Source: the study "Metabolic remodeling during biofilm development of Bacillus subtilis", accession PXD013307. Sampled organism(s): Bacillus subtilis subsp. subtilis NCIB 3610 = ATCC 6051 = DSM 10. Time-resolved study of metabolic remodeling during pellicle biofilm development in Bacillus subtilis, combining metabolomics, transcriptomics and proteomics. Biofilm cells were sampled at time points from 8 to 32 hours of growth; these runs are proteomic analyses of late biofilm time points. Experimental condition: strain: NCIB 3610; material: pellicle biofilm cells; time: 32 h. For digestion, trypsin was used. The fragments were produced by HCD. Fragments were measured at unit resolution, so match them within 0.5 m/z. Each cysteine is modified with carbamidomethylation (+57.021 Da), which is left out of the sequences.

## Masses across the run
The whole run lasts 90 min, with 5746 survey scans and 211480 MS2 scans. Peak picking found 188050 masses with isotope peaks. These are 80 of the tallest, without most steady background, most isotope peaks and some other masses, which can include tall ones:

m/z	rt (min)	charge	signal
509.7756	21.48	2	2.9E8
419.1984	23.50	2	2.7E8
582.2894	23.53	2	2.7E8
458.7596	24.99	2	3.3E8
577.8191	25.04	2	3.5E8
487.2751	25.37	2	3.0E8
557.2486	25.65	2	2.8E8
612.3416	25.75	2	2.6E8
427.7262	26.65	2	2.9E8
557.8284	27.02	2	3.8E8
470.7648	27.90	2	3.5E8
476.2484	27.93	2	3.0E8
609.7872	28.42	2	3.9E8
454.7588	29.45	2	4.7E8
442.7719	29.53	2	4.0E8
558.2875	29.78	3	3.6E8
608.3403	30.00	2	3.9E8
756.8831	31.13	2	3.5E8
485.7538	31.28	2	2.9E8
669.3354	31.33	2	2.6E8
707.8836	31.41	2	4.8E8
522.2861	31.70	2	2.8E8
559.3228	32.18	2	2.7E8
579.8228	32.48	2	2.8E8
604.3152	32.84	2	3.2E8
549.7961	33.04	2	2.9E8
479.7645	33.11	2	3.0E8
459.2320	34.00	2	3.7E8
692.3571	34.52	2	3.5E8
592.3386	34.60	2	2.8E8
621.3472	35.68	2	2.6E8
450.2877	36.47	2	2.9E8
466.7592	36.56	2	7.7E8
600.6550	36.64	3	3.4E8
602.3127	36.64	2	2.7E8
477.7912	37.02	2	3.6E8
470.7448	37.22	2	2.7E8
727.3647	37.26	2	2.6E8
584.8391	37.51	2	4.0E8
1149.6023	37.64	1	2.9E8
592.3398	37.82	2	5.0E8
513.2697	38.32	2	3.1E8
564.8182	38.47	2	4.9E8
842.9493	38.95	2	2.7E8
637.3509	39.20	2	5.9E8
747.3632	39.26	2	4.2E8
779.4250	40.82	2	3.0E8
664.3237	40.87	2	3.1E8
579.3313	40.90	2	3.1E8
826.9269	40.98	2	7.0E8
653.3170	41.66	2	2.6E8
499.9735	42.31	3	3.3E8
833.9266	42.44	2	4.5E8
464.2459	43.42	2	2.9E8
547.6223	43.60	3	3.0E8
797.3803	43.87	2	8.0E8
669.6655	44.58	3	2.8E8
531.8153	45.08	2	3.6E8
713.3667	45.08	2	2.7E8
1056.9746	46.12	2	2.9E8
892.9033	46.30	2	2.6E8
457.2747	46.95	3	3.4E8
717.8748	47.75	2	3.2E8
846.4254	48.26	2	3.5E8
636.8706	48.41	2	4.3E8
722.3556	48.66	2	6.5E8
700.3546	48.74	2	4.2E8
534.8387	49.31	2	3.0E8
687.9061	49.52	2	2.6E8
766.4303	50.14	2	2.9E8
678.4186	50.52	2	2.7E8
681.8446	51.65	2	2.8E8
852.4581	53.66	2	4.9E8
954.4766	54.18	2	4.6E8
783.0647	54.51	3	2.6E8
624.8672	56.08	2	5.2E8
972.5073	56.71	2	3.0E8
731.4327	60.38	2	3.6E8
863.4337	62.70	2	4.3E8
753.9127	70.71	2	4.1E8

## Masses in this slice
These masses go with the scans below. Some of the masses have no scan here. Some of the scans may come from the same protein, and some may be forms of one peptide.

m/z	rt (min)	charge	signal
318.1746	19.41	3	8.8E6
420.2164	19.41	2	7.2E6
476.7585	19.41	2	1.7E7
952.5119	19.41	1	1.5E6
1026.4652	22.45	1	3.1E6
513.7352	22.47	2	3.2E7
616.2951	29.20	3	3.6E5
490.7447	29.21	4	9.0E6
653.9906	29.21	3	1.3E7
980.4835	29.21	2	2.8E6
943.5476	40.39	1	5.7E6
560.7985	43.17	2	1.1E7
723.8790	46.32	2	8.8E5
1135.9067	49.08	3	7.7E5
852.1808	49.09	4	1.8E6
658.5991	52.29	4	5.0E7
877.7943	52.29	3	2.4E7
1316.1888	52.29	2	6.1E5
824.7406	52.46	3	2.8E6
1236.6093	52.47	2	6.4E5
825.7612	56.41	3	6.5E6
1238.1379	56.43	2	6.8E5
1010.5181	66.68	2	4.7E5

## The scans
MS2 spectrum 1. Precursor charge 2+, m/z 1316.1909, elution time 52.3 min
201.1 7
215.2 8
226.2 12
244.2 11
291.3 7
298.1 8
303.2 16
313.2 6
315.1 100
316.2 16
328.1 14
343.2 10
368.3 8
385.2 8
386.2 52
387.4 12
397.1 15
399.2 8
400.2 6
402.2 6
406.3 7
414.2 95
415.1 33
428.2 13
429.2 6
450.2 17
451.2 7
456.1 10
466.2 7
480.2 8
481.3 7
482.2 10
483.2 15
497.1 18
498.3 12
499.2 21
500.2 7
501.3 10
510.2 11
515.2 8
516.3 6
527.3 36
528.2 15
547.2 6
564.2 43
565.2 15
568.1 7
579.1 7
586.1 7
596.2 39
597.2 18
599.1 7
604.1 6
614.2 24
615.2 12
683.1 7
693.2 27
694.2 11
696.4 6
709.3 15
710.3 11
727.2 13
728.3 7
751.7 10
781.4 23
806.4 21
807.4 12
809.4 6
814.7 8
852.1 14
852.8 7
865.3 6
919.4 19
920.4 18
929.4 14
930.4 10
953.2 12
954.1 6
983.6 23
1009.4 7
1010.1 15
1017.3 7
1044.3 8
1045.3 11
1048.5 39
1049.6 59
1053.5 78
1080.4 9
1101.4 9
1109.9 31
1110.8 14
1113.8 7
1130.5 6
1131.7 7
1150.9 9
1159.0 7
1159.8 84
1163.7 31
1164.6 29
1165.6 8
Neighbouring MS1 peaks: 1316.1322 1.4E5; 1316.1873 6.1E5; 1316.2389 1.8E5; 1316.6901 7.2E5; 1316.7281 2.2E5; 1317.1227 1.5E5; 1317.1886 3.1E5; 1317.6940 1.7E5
Match: AQDVISLSDSNPKLDELLENFKR
Conf.: firm, 99%
Protein: Acireductone dioxygenase (mtnD, O31669)
Explained peaks: y2 at 303.2; y3 at 450.2; y4 at 564.2; y5 at 693.2; y6 at 806.4; y7 at 919.4; y8 at 1048.5; y9 at 1163.7; y14(2+) at 852.1; y16(2+) at 953.2; y17(2+) at 1009.4; y18(2+) at 1053.5; y19(2+) at 1109.9; b3 at 315.1; b4 at 414.2; b5 at 527.3; b6 at 614.2; b7 at 727.2; b9 at 929.4; b11 at 1130.5; y4-NH3 at 547.2; b3-NH3 at 298.1; b4-NH3 at 397.1; b5-NH3 at 510.2; b6-H2O at 596.2; b7-H2O at 709.3; a5 at 499.2; a6 at 586.1; b4 iso1 at 415.1; y3 iso1 at 451.2; b5 iso1 at 528.2; y4 iso1 at 565.2; b6 iso1 at 615.2; y5 iso1 at 694.2; b7 iso1 at 728.3; y6 iso1 at 807.4; b9 iso1 at 930.4; y9 iso1 at 1164.6

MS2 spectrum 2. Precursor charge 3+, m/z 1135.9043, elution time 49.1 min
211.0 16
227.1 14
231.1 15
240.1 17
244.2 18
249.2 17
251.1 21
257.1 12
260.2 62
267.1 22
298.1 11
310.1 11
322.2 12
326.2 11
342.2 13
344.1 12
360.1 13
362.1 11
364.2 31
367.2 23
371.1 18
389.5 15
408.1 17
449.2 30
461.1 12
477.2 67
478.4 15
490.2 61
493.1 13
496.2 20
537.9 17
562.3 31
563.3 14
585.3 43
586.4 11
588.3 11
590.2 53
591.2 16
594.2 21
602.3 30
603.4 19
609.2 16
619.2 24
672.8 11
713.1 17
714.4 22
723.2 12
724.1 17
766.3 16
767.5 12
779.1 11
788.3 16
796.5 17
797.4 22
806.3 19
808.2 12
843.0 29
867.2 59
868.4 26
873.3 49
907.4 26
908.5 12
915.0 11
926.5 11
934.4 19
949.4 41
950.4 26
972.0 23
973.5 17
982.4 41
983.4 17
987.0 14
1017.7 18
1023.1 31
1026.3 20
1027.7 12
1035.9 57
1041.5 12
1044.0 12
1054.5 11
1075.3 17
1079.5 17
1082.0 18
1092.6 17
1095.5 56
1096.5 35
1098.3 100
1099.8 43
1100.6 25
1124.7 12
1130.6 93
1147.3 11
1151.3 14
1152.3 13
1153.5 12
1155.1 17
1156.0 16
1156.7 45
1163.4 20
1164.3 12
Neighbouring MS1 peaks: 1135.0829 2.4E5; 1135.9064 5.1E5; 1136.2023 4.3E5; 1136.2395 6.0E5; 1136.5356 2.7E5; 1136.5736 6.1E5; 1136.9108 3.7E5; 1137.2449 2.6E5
Match: LPEHLSEKYDLTEEEKQQILDTFETEIK
Conf.: firm, 99%
Protein: Acireductone dioxygenase (mtnD, O31669)
Explained peaks: y2 at 260.2; y4 at 490.2; y6 at 766.3; y7 at 867.2; y8 at 982.4; y9 at 1095.5; y19(2+) at 1155.1; y25(3+) at 1023.1; y27(3+) at 1098.3; b2 at 211.0; b4 at 477.2; b5 at 590.2; b7 at 806.3; b8 at 934.4; b14(2+) at 843.0; b15(2+) at 907.4; b17(2+) at 1035.9; b18(2+) at 1099.8; b7-H2O at 788.3; b9-H2O at 1079.5; b14(3+) or a5 at 562.3; b4 iso1 at 478.4; b5 iso1 at 591.2; y7 iso1 at 868.4; y8 iso1 at 983.4; y9 iso1 at 1096.5

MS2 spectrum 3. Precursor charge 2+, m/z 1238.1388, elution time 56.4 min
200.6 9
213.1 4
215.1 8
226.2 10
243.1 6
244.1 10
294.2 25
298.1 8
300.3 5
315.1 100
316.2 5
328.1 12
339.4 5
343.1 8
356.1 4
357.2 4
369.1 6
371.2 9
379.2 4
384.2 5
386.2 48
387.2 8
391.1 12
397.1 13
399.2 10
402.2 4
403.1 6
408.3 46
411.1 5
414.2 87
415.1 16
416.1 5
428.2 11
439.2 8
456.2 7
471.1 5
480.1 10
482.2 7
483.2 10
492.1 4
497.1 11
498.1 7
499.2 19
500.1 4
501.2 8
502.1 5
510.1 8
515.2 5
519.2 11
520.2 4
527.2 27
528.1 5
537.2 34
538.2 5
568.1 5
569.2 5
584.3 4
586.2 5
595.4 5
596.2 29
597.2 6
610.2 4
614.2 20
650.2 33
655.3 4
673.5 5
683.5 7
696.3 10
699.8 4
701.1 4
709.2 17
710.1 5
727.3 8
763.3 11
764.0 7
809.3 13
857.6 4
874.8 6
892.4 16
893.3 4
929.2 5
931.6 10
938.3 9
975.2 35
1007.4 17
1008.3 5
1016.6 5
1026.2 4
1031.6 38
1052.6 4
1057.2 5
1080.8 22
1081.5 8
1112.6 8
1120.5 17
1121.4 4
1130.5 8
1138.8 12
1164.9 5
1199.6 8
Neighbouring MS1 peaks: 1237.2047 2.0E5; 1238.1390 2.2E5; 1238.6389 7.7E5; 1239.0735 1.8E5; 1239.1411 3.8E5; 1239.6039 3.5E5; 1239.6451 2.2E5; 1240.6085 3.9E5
Relative to scan 1, the neutral mass is about 156.10 Da lighter. Recurring here: that scan's b3, b4, b5, b6, b7 and b11. Shifted by that mass: scan 1's y3 to 294.2 (y2 here), y4 to 408.3 (y3 here), y5 to 537.2 (y4 here), y6 to 650.2 (y5 here), y7 to 763.3 (y6 here).
Match: AQDVISLSDSNPKLDELLENFK
Conf.: firm, 99%
Protein: Acireductone dioxygenase (mtnD, O31669)
Explained peaks: y2 at 294.2; y3 at 408.3; y4 at 537.2; y5 at 650.2; y6 at 763.3; y7 at 892.4; y8 at 1007.4; y9 at 1120.5; y15(2+) at 874.8; y16(2+) at 931.6; y17(2+) at 975.2; y18(2+) at 1031.6; b3 at 315.1; b4 at 414.2; b5 at 527.2; b6 at 614.2; b7 at 727.3; b11 at 1130.5; y3-NH3 at 391.1; y4-H2O at 519.2; b3-NH3 at 298.1; b4-NH3 at 397.1; b5-NH3 at 510.1; b6-H2O at 596.2; a4 at 386.2; a5 at 499.2; a6 at 586.2; b4 iso1 at 415.1; b5 iso1 at 528.1; y4 iso1 at 538.2; y7 iso1 at 893.3; y8 iso1 at 1008.3; y9 iso1 at 1121.4

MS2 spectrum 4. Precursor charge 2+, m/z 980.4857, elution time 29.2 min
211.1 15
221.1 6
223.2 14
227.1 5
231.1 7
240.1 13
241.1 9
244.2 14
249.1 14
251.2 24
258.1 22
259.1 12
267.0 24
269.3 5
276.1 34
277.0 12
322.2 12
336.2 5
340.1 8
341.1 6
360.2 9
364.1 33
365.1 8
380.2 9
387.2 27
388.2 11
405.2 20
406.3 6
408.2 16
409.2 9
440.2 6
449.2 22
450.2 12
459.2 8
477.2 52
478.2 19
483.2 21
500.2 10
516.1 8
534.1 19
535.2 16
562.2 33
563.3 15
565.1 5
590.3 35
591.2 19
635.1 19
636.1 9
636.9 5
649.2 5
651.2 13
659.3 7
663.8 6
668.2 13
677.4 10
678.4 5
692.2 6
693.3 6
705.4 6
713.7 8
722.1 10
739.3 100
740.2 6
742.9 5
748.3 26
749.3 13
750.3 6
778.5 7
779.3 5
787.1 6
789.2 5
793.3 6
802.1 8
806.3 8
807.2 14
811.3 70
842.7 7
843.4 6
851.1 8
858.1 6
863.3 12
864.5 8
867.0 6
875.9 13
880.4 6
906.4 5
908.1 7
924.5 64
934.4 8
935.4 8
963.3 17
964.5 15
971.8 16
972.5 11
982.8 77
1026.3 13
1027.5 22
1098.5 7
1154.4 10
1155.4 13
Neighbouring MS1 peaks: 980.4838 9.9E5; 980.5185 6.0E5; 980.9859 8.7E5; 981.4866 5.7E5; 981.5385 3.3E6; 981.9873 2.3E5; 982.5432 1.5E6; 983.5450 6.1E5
Against scan 2, this peptide measures about 1445.73 Da lighter. Shared peaks include that scan's b2, b4, b5, b7 and b8.
Match: LPEHLSEKYDLTEEEK
Conf.: firm, 99%
Protein: Acireductone dioxygenase (mtnD, O31669)
Explained peaks: y2 at 276.1; y3 at 405.2; y4 at 534.1; y6 at 748.3; y7 at 863.3; y8 at 1026.3; y9 at 1154.4; y13(2+) at 811.3; b2 at 211.1; b3 at 340.1; b4 at 477.2; b5 at 590.3; b6 at 677.4; b7 at 806.3; b8 at 934.4; y2-H2O at 258.1; y3-H2O at 387.2; b3-H2O at 322.2; b4-H2O at 459.2; b6-H2O at 659.3; a4 at 449.2; a5 at 562.2; y3 iso1 at 406.3; b4 iso1 at 478.2; b6 iso1 at 678.4; y6 iso1 at 749.3; y7 iso1 at 864.5

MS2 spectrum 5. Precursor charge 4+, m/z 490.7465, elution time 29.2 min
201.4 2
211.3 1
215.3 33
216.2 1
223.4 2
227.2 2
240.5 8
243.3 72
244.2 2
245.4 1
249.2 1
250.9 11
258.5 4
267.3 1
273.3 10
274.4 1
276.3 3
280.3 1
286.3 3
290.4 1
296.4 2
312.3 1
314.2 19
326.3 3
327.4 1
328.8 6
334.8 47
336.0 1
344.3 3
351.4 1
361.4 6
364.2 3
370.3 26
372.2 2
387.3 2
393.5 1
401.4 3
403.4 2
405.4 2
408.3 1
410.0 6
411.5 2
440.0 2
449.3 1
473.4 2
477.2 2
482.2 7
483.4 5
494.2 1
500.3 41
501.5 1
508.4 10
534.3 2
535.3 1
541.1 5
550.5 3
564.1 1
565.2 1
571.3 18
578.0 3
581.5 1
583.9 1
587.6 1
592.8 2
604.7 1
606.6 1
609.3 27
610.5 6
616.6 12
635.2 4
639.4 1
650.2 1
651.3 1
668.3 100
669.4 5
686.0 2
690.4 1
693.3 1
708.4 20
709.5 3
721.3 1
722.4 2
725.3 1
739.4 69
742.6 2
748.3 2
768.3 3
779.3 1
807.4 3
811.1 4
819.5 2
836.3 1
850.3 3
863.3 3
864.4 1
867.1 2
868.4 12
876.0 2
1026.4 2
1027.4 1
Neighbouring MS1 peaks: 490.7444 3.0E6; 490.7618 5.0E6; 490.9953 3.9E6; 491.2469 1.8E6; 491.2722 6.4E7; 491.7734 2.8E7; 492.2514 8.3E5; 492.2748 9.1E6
Same neutral mass as scan 4, at another charge and at about the same time. The peaks in common include that scan's y2, y4, y6, y7, y8 and y13(2+).
Match: LPEHLSEKYDLTEEEK
Conf.: good, 90%
Protein: Acireductone dioxygenase (mtnD, O31669)
Explained peaks: y2 at 276.3; y4 at 534.3; y5 at 635.2; y6 at 748.3; y7 at 863.3; y8 at 1026.4; y11(2+) at 686.0; y12(2+) at 742.6; y13(2+) at 811.1; y15(3+) at 616.6; y7 iso1 at 864.4; y8 iso1 at 1027.4

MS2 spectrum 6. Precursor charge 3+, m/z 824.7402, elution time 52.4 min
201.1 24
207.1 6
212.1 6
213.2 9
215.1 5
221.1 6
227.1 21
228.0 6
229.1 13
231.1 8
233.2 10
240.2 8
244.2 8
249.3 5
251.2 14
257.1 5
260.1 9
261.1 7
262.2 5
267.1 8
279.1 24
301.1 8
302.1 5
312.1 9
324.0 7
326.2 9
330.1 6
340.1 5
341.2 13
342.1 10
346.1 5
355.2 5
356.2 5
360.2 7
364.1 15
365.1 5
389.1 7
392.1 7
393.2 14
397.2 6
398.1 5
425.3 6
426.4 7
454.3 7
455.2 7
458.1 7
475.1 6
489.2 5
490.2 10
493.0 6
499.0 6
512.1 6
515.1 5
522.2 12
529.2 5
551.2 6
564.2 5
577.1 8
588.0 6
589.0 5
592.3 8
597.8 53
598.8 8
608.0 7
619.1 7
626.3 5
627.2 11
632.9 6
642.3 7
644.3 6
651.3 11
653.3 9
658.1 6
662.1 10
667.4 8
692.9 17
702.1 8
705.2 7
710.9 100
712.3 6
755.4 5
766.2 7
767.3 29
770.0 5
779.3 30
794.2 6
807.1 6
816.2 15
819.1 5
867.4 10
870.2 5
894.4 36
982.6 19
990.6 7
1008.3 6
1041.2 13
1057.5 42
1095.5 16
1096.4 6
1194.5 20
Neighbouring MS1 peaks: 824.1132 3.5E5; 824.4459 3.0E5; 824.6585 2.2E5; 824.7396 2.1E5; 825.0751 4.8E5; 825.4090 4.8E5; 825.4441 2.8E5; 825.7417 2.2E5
Compared with scan 2, this peptide measures about 933.49 Da lighter. The peaks in common include scan 2's y2, y4, y7, y8 and y9. Moved by the same mass, divided by the ion's charge: scan 2's b18(2+) to 632.9 (b10(2+) here).
Match: YDLTEEEKQQILDTFETEIK
Conf.: firm, 99%
Protein: Acireductone dioxygenase (mtnD, O31669)
Explained peaks: y2 at 260.1; y3 at 389.1; y4 at 490.2; y7 at 867.4; y8 at 982.6; y9 at 1095.5; y17(2+) at 1041.2; b2 at 279.1; b3 at 392.1; b8 at 1008.3; b10(2+) at 632.9; a2 at 251.2; a3 at 364.1; y9 iso1 at 1096.4

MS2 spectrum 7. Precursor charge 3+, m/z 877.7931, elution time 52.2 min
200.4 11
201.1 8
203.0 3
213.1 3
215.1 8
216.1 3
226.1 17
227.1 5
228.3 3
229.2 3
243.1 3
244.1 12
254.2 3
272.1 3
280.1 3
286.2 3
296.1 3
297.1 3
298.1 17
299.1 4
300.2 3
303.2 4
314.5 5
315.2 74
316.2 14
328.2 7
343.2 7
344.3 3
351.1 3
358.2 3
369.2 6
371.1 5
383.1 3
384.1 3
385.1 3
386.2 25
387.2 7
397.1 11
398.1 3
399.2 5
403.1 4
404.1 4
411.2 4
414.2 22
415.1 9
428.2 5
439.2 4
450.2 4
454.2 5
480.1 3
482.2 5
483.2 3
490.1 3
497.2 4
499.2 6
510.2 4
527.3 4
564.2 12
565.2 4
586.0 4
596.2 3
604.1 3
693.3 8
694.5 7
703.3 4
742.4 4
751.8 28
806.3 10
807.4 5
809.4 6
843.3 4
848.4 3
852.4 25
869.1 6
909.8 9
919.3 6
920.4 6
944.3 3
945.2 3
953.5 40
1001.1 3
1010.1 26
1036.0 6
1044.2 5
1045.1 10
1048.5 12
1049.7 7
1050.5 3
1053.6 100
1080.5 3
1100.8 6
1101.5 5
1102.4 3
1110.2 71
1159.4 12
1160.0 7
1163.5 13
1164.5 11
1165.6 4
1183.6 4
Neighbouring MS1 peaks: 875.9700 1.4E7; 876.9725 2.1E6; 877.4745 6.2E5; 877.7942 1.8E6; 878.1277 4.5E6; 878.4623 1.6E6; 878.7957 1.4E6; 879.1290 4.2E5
Same neutral mass as scan 1, at another charge and at about the same time. The peaks in common include that scan's y3, y4, y5, y6, y8, y9, y14(2+) and y16(2+).
Match: AQDVISLSDSNPKLDELLENFKR
Conf.: firm, 99%
Protein: Acireductone dioxygenase (mtnD, O31669)
Explained peaks: y2 at 303.2; y3 at 450.2; y4 at 564.2; y5 at 693.3; y6 at 806.3; y8 at 1048.5; y9 at 1163.5; y12(2+) at 751.8; y14(2+) at 852.4; y15(2+) at 909.8; y16(2+) at 953.5; y20(2+) at 1159.4; b3 at 315.2; b4 at 414.2; b5 at 527.3; b3-NH3 at 298.1; b4-NH3 at 397.1; b5-NH3 at 510.2; a4 at 386.2; b4-NH3 iso1 at 398.1; y4 iso1 at 565.2; y6 iso1 at 807.4; y8 iso1 at 1049.7; y9 iso1 at 1164.5

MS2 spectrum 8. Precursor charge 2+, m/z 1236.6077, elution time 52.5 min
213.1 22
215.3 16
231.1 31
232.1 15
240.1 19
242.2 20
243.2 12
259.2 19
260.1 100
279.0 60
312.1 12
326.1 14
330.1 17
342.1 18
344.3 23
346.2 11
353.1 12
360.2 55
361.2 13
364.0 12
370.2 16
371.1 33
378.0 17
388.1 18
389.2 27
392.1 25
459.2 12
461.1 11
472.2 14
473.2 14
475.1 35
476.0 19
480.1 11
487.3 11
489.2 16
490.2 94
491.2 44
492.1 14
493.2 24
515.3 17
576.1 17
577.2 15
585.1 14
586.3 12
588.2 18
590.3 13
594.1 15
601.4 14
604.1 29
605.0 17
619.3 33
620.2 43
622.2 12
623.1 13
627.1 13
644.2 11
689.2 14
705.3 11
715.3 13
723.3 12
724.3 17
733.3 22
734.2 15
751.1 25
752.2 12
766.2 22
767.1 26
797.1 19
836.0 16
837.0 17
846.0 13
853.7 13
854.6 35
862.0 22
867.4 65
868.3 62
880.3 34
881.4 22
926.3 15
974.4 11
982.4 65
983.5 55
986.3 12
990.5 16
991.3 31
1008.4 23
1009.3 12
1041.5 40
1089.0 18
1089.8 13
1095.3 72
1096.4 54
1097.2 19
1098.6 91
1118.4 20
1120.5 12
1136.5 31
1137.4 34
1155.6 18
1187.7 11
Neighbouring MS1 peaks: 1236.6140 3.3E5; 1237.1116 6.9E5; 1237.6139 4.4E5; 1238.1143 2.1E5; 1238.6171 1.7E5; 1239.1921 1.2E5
Same neutral mass as scan 6, in a different charge state and at about the same time. Shared peaks include that scan's b3, b8, y2, y3, y4, y7, y8 and y17(2+).
Match: YDLTEEEKQQILDTFETEIK
Conf.: firm, 99%
Protein: Acireductone dioxygenase (mtnD, O31669)
Explained peaks: y2 at 260.1; y3 at 389.2; y4 at 490.2; y5 at 619.3; y6 at 766.2; y7 at 867.4; y8 at 982.4; y13(2+) at 797.1; y17(2+) at 1041.5; b2 at 279.0; b3 at 392.1; b4 at 493.2; b5 at 622.2; b7 at 880.3; b8 at 1008.4; b9 at 1136.5; y4-NH3 at 473.2; b4-H2O at 475.1; b5-H2O at 604.1; b6-H2O at 733.3; b9-H2O at 1118.4; a6 at 723.3; y16(2+) or b8-H2O at 990.5; b7 iso1 at 881.4; b8 iso1 at 1009.3

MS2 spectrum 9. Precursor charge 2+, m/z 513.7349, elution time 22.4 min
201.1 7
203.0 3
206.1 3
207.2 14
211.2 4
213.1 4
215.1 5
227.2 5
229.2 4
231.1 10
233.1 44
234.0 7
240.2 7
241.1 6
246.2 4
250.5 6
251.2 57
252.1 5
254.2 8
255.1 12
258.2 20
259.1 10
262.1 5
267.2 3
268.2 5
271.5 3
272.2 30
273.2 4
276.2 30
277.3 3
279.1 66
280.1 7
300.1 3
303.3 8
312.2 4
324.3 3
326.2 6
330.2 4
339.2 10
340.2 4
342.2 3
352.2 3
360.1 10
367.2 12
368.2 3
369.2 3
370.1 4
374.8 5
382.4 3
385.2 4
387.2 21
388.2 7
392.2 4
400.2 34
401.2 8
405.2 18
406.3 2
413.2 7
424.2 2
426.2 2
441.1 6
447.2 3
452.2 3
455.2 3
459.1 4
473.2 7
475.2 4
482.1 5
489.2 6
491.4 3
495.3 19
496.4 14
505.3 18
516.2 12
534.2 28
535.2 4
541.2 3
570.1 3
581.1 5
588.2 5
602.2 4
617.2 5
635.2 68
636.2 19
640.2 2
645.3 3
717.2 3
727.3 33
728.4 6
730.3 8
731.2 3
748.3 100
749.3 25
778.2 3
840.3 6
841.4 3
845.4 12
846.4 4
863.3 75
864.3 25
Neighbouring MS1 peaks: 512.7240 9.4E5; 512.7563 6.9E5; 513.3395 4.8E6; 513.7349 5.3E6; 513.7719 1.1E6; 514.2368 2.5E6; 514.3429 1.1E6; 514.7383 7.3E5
Relative to scan 4, the neutral mass is about 933.50 Da lighter. Recurring here: scan 4's y2, y3, y4, y6 and y7.
Match: YDLTEEEK
Conf.: firm, 99%
Protein: Acireductone dioxygenase (mtnD, O31669)
Explained peaks: y2 at 276.2; y3 at 405.2; y4 at 534.2; y5 at 635.2; y6 at 748.3; y7 at 863.3; b2 at 279.1; b3 at 392.2; y2-H2O at 258.2; y3-H2O at 387.2; y4-H2O at 516.2; y6-H2O at 730.3; y7-H2O at 845.4; b4-H2O at 475.2; a2 at 251.2; y3 iso1 at 406.3; y4 iso1 at 535.2; y5 iso1 at 636.2; y6-H2O iso1 at 731.2; y6 iso1 at 749.3; y7 iso1 at 864.3

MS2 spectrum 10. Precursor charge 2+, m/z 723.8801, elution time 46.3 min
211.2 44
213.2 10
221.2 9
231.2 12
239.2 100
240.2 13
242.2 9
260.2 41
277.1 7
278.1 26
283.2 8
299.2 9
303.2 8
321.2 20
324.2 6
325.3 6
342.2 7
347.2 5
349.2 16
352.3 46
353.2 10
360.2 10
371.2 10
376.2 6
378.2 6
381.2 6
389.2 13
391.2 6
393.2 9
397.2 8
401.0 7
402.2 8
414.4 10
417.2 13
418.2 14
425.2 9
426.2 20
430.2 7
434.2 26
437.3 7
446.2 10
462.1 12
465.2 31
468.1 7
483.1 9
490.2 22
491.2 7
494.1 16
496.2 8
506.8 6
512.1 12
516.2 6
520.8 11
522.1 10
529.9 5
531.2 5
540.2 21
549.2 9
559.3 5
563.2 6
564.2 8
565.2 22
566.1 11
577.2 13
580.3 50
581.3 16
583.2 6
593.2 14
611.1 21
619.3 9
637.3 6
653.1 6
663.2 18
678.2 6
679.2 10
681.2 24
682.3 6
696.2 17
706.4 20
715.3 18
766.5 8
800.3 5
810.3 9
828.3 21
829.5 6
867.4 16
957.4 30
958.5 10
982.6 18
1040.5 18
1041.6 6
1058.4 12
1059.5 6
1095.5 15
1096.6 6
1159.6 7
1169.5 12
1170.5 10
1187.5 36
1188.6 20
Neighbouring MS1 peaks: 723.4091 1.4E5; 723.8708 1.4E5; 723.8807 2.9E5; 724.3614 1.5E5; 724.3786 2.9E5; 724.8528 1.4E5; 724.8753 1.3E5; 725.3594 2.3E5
Match: none found

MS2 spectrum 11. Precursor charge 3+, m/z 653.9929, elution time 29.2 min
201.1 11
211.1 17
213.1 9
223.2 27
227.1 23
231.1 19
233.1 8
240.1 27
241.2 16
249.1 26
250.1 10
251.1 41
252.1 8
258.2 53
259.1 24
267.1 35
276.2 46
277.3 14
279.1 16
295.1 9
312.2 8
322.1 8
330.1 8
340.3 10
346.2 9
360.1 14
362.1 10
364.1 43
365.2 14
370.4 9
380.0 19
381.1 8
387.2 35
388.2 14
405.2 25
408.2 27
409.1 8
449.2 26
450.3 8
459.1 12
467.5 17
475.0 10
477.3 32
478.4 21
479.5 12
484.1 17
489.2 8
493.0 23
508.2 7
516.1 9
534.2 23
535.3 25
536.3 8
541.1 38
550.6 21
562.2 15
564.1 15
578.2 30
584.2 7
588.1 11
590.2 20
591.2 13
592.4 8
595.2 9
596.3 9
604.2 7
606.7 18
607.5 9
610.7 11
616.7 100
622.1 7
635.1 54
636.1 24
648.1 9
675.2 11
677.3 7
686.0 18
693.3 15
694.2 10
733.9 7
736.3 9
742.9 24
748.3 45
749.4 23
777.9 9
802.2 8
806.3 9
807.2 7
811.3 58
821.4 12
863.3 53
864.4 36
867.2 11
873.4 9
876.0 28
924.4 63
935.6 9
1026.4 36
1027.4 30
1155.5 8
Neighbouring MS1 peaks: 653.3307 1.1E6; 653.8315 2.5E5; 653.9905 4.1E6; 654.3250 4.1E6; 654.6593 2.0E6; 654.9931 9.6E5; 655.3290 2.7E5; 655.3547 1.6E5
Same neutral mass as scan 4, in a different charge state and at about the same time. The peaks in common include that scan's b7, y2, y3, y4, y6, y7, y8 and y13(2+).
Match: LPEHLSEKYDLTEEEK
Conf.: firm, 99%
Protein: Acireductone dioxygenase (mtnD, O31669)
Explained peaks: y2 at 276.2; y3 at 405.2; y4 at 534.2; y5 at 635.1; y6 at 748.3; y7 at 863.3; y8 at 1026.4; y11(2+) at 686.0; y13(2+) at 811.3; y13(3+) at 541.1; y14(3+) at 584.2; y15(3+) at 616.7; b2 at 211.1; b3 at 340.3; b4 at 477.3; b5 at 590.2; b6 at 677.3; b7 at 806.3; b10(2+) at 606.7; y4-H2O at 516.1; b3-H2O at 322.1; a3 at 312.2; precursor-H2O(3+) at 648.1; y5 iso1 at 636.1; y6 iso1 at 749.4; y7 iso1 at 864.4

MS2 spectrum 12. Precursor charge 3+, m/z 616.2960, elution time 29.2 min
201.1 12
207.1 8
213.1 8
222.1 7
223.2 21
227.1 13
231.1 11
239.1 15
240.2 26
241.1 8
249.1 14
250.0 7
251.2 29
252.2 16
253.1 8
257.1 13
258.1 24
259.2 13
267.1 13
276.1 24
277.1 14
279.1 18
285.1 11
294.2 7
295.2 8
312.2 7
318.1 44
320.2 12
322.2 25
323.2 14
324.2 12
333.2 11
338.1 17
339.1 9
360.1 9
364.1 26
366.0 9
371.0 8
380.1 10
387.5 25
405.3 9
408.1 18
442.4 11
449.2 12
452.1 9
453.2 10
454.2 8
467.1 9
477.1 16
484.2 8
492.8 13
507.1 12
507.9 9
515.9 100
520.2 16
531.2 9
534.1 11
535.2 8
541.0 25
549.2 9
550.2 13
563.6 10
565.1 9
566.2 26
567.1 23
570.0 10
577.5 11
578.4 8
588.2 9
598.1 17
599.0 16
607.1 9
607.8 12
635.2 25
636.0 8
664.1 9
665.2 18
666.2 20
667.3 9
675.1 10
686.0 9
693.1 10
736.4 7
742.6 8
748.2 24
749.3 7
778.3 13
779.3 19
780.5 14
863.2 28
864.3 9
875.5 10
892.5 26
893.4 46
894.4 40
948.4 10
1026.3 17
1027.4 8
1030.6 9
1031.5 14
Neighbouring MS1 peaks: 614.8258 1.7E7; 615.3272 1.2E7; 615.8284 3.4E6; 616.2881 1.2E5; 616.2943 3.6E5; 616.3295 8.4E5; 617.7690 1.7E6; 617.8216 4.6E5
Compared with scan 4, this peptide measures about 113.09 Da lighter. The two peak together, so the shorter may have broken off the longer in the ion source. Shared peaks include that scan's y2, y4, y6, y7 and y8. Moved by the same mass: scan 4's b3 to 227.1 (b2 here), b4 to 364.1 (b3 here), b5 to 477.1 (b4 here), b7 to 693.1 (b6 here).
Match: PEHLSEKYDLTEEEK
Conf.: firm, 99%
Protein: Acireductone dioxygenase (mtnD, O31669)
Explained peaks: y2 at 276.1; y4 at 534.1; y5 at 635.2; y5(2+) at 318.1; y6 at 748.2; y7 at 863.2; y8 at 1026.3; y11(2+) at 686.0; y14(2+) at 875.5; b2 at 227.1; b3 at 364.1; b4 at 477.1; b4(2+) at 239.1; b6 at 693.1; b8(2+) at 492.8; b9(2+) at 550.2; y5 iso1 at 636.0; y6 iso1 at 749.3; y7 iso1 at 864.3; y8 iso1 at 1027.4

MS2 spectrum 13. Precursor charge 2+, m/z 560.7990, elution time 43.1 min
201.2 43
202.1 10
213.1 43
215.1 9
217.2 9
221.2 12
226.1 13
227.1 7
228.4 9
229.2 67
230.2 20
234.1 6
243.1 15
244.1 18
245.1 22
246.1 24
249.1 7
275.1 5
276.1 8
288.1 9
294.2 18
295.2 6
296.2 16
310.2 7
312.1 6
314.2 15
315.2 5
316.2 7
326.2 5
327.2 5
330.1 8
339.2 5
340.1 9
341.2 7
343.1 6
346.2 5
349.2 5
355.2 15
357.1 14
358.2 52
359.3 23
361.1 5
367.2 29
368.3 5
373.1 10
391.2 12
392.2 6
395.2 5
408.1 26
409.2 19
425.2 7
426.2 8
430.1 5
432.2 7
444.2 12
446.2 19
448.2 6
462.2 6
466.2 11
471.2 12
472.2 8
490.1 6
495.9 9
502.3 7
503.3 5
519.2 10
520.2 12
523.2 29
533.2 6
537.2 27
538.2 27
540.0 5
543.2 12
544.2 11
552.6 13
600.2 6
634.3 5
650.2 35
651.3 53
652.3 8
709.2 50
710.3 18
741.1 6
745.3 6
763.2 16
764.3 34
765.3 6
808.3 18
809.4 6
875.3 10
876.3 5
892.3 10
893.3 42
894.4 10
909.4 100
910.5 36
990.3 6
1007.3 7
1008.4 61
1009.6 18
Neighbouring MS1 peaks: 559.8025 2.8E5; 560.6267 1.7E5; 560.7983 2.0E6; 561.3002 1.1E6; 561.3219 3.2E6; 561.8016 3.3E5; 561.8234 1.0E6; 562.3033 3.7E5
Compared with scan 3, this peptide measures about 1354.68 Da lighter. Shared peaks include that scan's y2, y3, y4, y5, y6, y7 and y8.
Match: LDELLENFK
Conf.: firm, 99%
Protein: Acireductone dioxygenase (mtnD, O31669)
Explained peaks: y2 at 294.2; y3 at 408.1; y4 at 537.2; y5 at 650.2; y6 at 763.2; y7 at 892.3; y8 at 1007.3; b2 at 229.2; b3 at 358.2; b4 at 471.2; y2-H2O at 276.1; y3-NH3 at 391.2; y4-H2O at 519.2; y4-NH3 at 520.2; y6-H2O at 745.3; b3-H2O at 340.1; a2 at 201.2; a3 at 330.1

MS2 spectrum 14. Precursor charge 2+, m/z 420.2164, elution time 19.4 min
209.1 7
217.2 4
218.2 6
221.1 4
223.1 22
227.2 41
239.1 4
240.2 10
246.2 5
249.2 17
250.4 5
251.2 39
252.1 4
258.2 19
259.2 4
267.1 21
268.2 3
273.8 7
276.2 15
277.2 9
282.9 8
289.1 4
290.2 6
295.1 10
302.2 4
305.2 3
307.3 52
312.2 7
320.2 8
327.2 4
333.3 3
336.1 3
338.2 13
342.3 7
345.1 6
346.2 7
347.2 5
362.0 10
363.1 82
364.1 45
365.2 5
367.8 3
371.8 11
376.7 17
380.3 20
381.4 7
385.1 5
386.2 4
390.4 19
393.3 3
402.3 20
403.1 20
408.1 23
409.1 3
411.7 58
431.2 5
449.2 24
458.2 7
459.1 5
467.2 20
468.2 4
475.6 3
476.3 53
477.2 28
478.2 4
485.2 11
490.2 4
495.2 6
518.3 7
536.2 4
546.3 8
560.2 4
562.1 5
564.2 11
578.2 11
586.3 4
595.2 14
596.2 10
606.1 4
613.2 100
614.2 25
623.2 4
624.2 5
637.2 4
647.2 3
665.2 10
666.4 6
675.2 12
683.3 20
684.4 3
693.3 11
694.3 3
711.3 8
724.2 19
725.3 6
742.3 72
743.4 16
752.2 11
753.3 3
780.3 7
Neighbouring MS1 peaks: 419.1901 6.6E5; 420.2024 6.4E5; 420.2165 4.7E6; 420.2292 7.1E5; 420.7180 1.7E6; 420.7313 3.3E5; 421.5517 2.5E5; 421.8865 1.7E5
Relative to scan 12, this peptide measures about 1007.45 Da lighter. The peaks in common include that scan's b2, b6 and y2. Moved by the same mass, divided by the ion's charge: scan 12's y14(2+) to 371.8 (y6(2+) here).
Match: PEHLSEK
Conf.: firm, 99%
Protein: Acireductone dioxygenase (mtnD, O31669)
Explained peaks: y2 at 276.2; y3 at 363.1; y4 at 476.3; y5 at 613.2; y5(2+) at 307.3; y6 at 742.3; y6(2+) at 371.8; b2 at 227.2; b5 at 564.2; b6 at 693.3; y3-H2O at 345.1; y4-H2O at 458.2; y5-H2O at 595.2; b2-H2O at 209.1; b5-H2O at 546.3; b6-H2O at 675.2; a3 at 336.1; precursor-H2O(2+) at 411.7; y5 iso1 at 614.2; b6 iso1 at 694.3; y6 iso1 at 743.4

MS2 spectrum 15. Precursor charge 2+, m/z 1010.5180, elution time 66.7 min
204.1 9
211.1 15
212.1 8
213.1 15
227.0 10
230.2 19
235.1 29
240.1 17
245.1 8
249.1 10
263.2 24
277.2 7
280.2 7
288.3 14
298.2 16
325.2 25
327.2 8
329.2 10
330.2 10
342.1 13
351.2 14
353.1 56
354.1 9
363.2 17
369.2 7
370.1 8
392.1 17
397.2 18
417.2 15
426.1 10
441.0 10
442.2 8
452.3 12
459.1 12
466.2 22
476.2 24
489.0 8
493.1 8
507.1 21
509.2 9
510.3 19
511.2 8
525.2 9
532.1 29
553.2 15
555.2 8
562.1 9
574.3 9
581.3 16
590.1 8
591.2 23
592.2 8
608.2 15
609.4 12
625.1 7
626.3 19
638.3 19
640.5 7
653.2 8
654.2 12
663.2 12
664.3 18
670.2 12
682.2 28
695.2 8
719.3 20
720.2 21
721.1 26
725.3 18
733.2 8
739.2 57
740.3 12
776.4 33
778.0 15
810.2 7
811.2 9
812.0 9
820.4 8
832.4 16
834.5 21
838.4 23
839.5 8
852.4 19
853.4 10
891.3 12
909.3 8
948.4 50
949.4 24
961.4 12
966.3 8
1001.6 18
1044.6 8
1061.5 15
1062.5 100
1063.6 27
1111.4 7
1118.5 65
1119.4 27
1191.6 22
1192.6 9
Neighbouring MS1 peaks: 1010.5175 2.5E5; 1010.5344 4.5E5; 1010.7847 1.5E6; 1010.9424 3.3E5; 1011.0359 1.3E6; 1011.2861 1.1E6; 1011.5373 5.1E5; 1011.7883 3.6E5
Match: [-17.0265]-QQILDTFETEIKDISTR
Conf.: firm, 99%
Protein: Acireductone dioxygenase (mtnD, O31669)
Explained peaks: y3 at 363.2; y4 at 476.2; y5 at 591.2; y6 at 719.3; y7 at 832.4; y8 at 961.4; y9 at 1062.5; y10 at 1191.6; y13(2+) at 778.0; y14(2+) at 834.5; b2 at 240.1; b3 at 353.1; b4 at 466.2; b5 at 581.3; b6 at 682.2; y4-NH3 at 459.1; y5-NH3 at 574.3; y9-H2O at 1044.6; b6-H2O at 664.3; a5 at 553.2; a6 at 654.2; precursor-H2O(2+) at 1001.6; b3 iso1 at 354.1; y5 iso1 at 592.2; y9 iso1 at 1063.6; y10 iso1 at 1192.6

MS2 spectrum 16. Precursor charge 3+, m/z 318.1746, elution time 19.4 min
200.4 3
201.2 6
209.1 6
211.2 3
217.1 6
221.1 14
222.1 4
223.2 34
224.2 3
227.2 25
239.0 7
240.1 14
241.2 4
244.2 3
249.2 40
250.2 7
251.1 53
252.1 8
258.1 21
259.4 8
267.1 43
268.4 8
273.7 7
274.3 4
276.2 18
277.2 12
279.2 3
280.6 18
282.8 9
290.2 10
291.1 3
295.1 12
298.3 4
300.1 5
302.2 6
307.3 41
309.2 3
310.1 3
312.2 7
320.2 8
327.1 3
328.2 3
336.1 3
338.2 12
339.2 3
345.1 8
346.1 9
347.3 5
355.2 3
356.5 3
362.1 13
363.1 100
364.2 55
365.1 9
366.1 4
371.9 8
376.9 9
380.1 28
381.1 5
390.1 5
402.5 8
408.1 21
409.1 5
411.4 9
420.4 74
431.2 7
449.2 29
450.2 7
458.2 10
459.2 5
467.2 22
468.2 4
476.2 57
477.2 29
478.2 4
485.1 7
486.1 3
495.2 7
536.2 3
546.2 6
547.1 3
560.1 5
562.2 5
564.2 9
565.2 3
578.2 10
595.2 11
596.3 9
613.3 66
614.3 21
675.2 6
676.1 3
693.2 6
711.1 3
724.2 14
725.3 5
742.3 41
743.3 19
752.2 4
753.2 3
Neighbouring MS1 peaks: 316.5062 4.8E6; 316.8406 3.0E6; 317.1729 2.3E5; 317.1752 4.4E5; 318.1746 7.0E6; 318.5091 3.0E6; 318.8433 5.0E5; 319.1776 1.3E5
Compared with scan 14, this peptide measures about 113.08 Da heavier. The two peak together, so the shorter may have broken off the longer in the ion source. The peaks in common include scan 14's y2, y3, y4, y5, y5(2+) and y6.
Match: LPEHLSEK
Conf.: firm, 99%
Protein: Acireductone dioxygenase (mtnD, O31669)
Explained peaks: y2 at 276.2; y3 at 363.1; y4 at 476.2; y5 at 613.3; y5(2+) at 307.3; y6 at 742.3; y7(2+) at 420.4; y3-H2O at 345.1; y3-NH3 at 346.1; y4-H2O at 458.2; y5 iso1 at 614.3; y6 iso1 at 743.3

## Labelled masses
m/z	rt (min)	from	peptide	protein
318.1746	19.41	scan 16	LPEHLSEK	mtnD
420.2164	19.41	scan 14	PEHLSEK	mtnD
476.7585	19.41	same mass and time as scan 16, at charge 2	LPEHLSEK	mtnD
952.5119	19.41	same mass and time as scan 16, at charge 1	LPEHLSEK	mtnD
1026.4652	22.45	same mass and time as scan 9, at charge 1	YDLTEEEK	mtnD
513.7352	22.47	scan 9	YDLTEEEK	mtnD
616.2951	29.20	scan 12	PEHLSEKYDLTEEEK	mtnD
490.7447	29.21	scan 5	LPEHLSEKYDLTEEEK	mtnD
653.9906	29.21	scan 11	LPEHLSEKYDLTEEEK	mtnD
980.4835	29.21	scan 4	LPEHLSEKYDLTEEEK	mtnD
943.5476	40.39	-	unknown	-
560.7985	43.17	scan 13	LDELLENFK	mtnD
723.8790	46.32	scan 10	unknown	-
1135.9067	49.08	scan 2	LPEHLSEKYDLTEEEKQQILDTFETEIK	mtnD
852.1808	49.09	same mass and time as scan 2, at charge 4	LPEHLSEKYDLTEEEKQQILDTFETEIK	mtnD
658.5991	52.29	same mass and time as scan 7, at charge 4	AQDVISLSDSNPKLDELLENFKR	mtnD
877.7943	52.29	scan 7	AQDVISLSDSNPKLDELLENFKR	mtnD
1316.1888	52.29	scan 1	AQDVISLSDSNPKLDELLENFKR	mtnD
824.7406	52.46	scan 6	YDLTEEEKQQILDTFETEIK	mtnD
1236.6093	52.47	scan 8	YDLTEEEKQQILDTFETEIK	mtnD
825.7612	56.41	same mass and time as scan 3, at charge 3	AQDVISLSDSNPKLDELLENFK	mtnD
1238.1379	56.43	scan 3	AQDVISLSDSNPKLDELLENFK	mtnD
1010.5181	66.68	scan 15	[-17.0265]-QQILDTFETEIKDISTR	mtnD

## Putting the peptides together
- Scans 1, 2, 3, 4, 5, 6, 7, 8, 9, 11, 12, 13, 14, 15 and 16: 11 peptides of Acireductone dioxygenase (mtnD, O31669). These scans cover residues 39-71 and 76-98 of its 178 residues.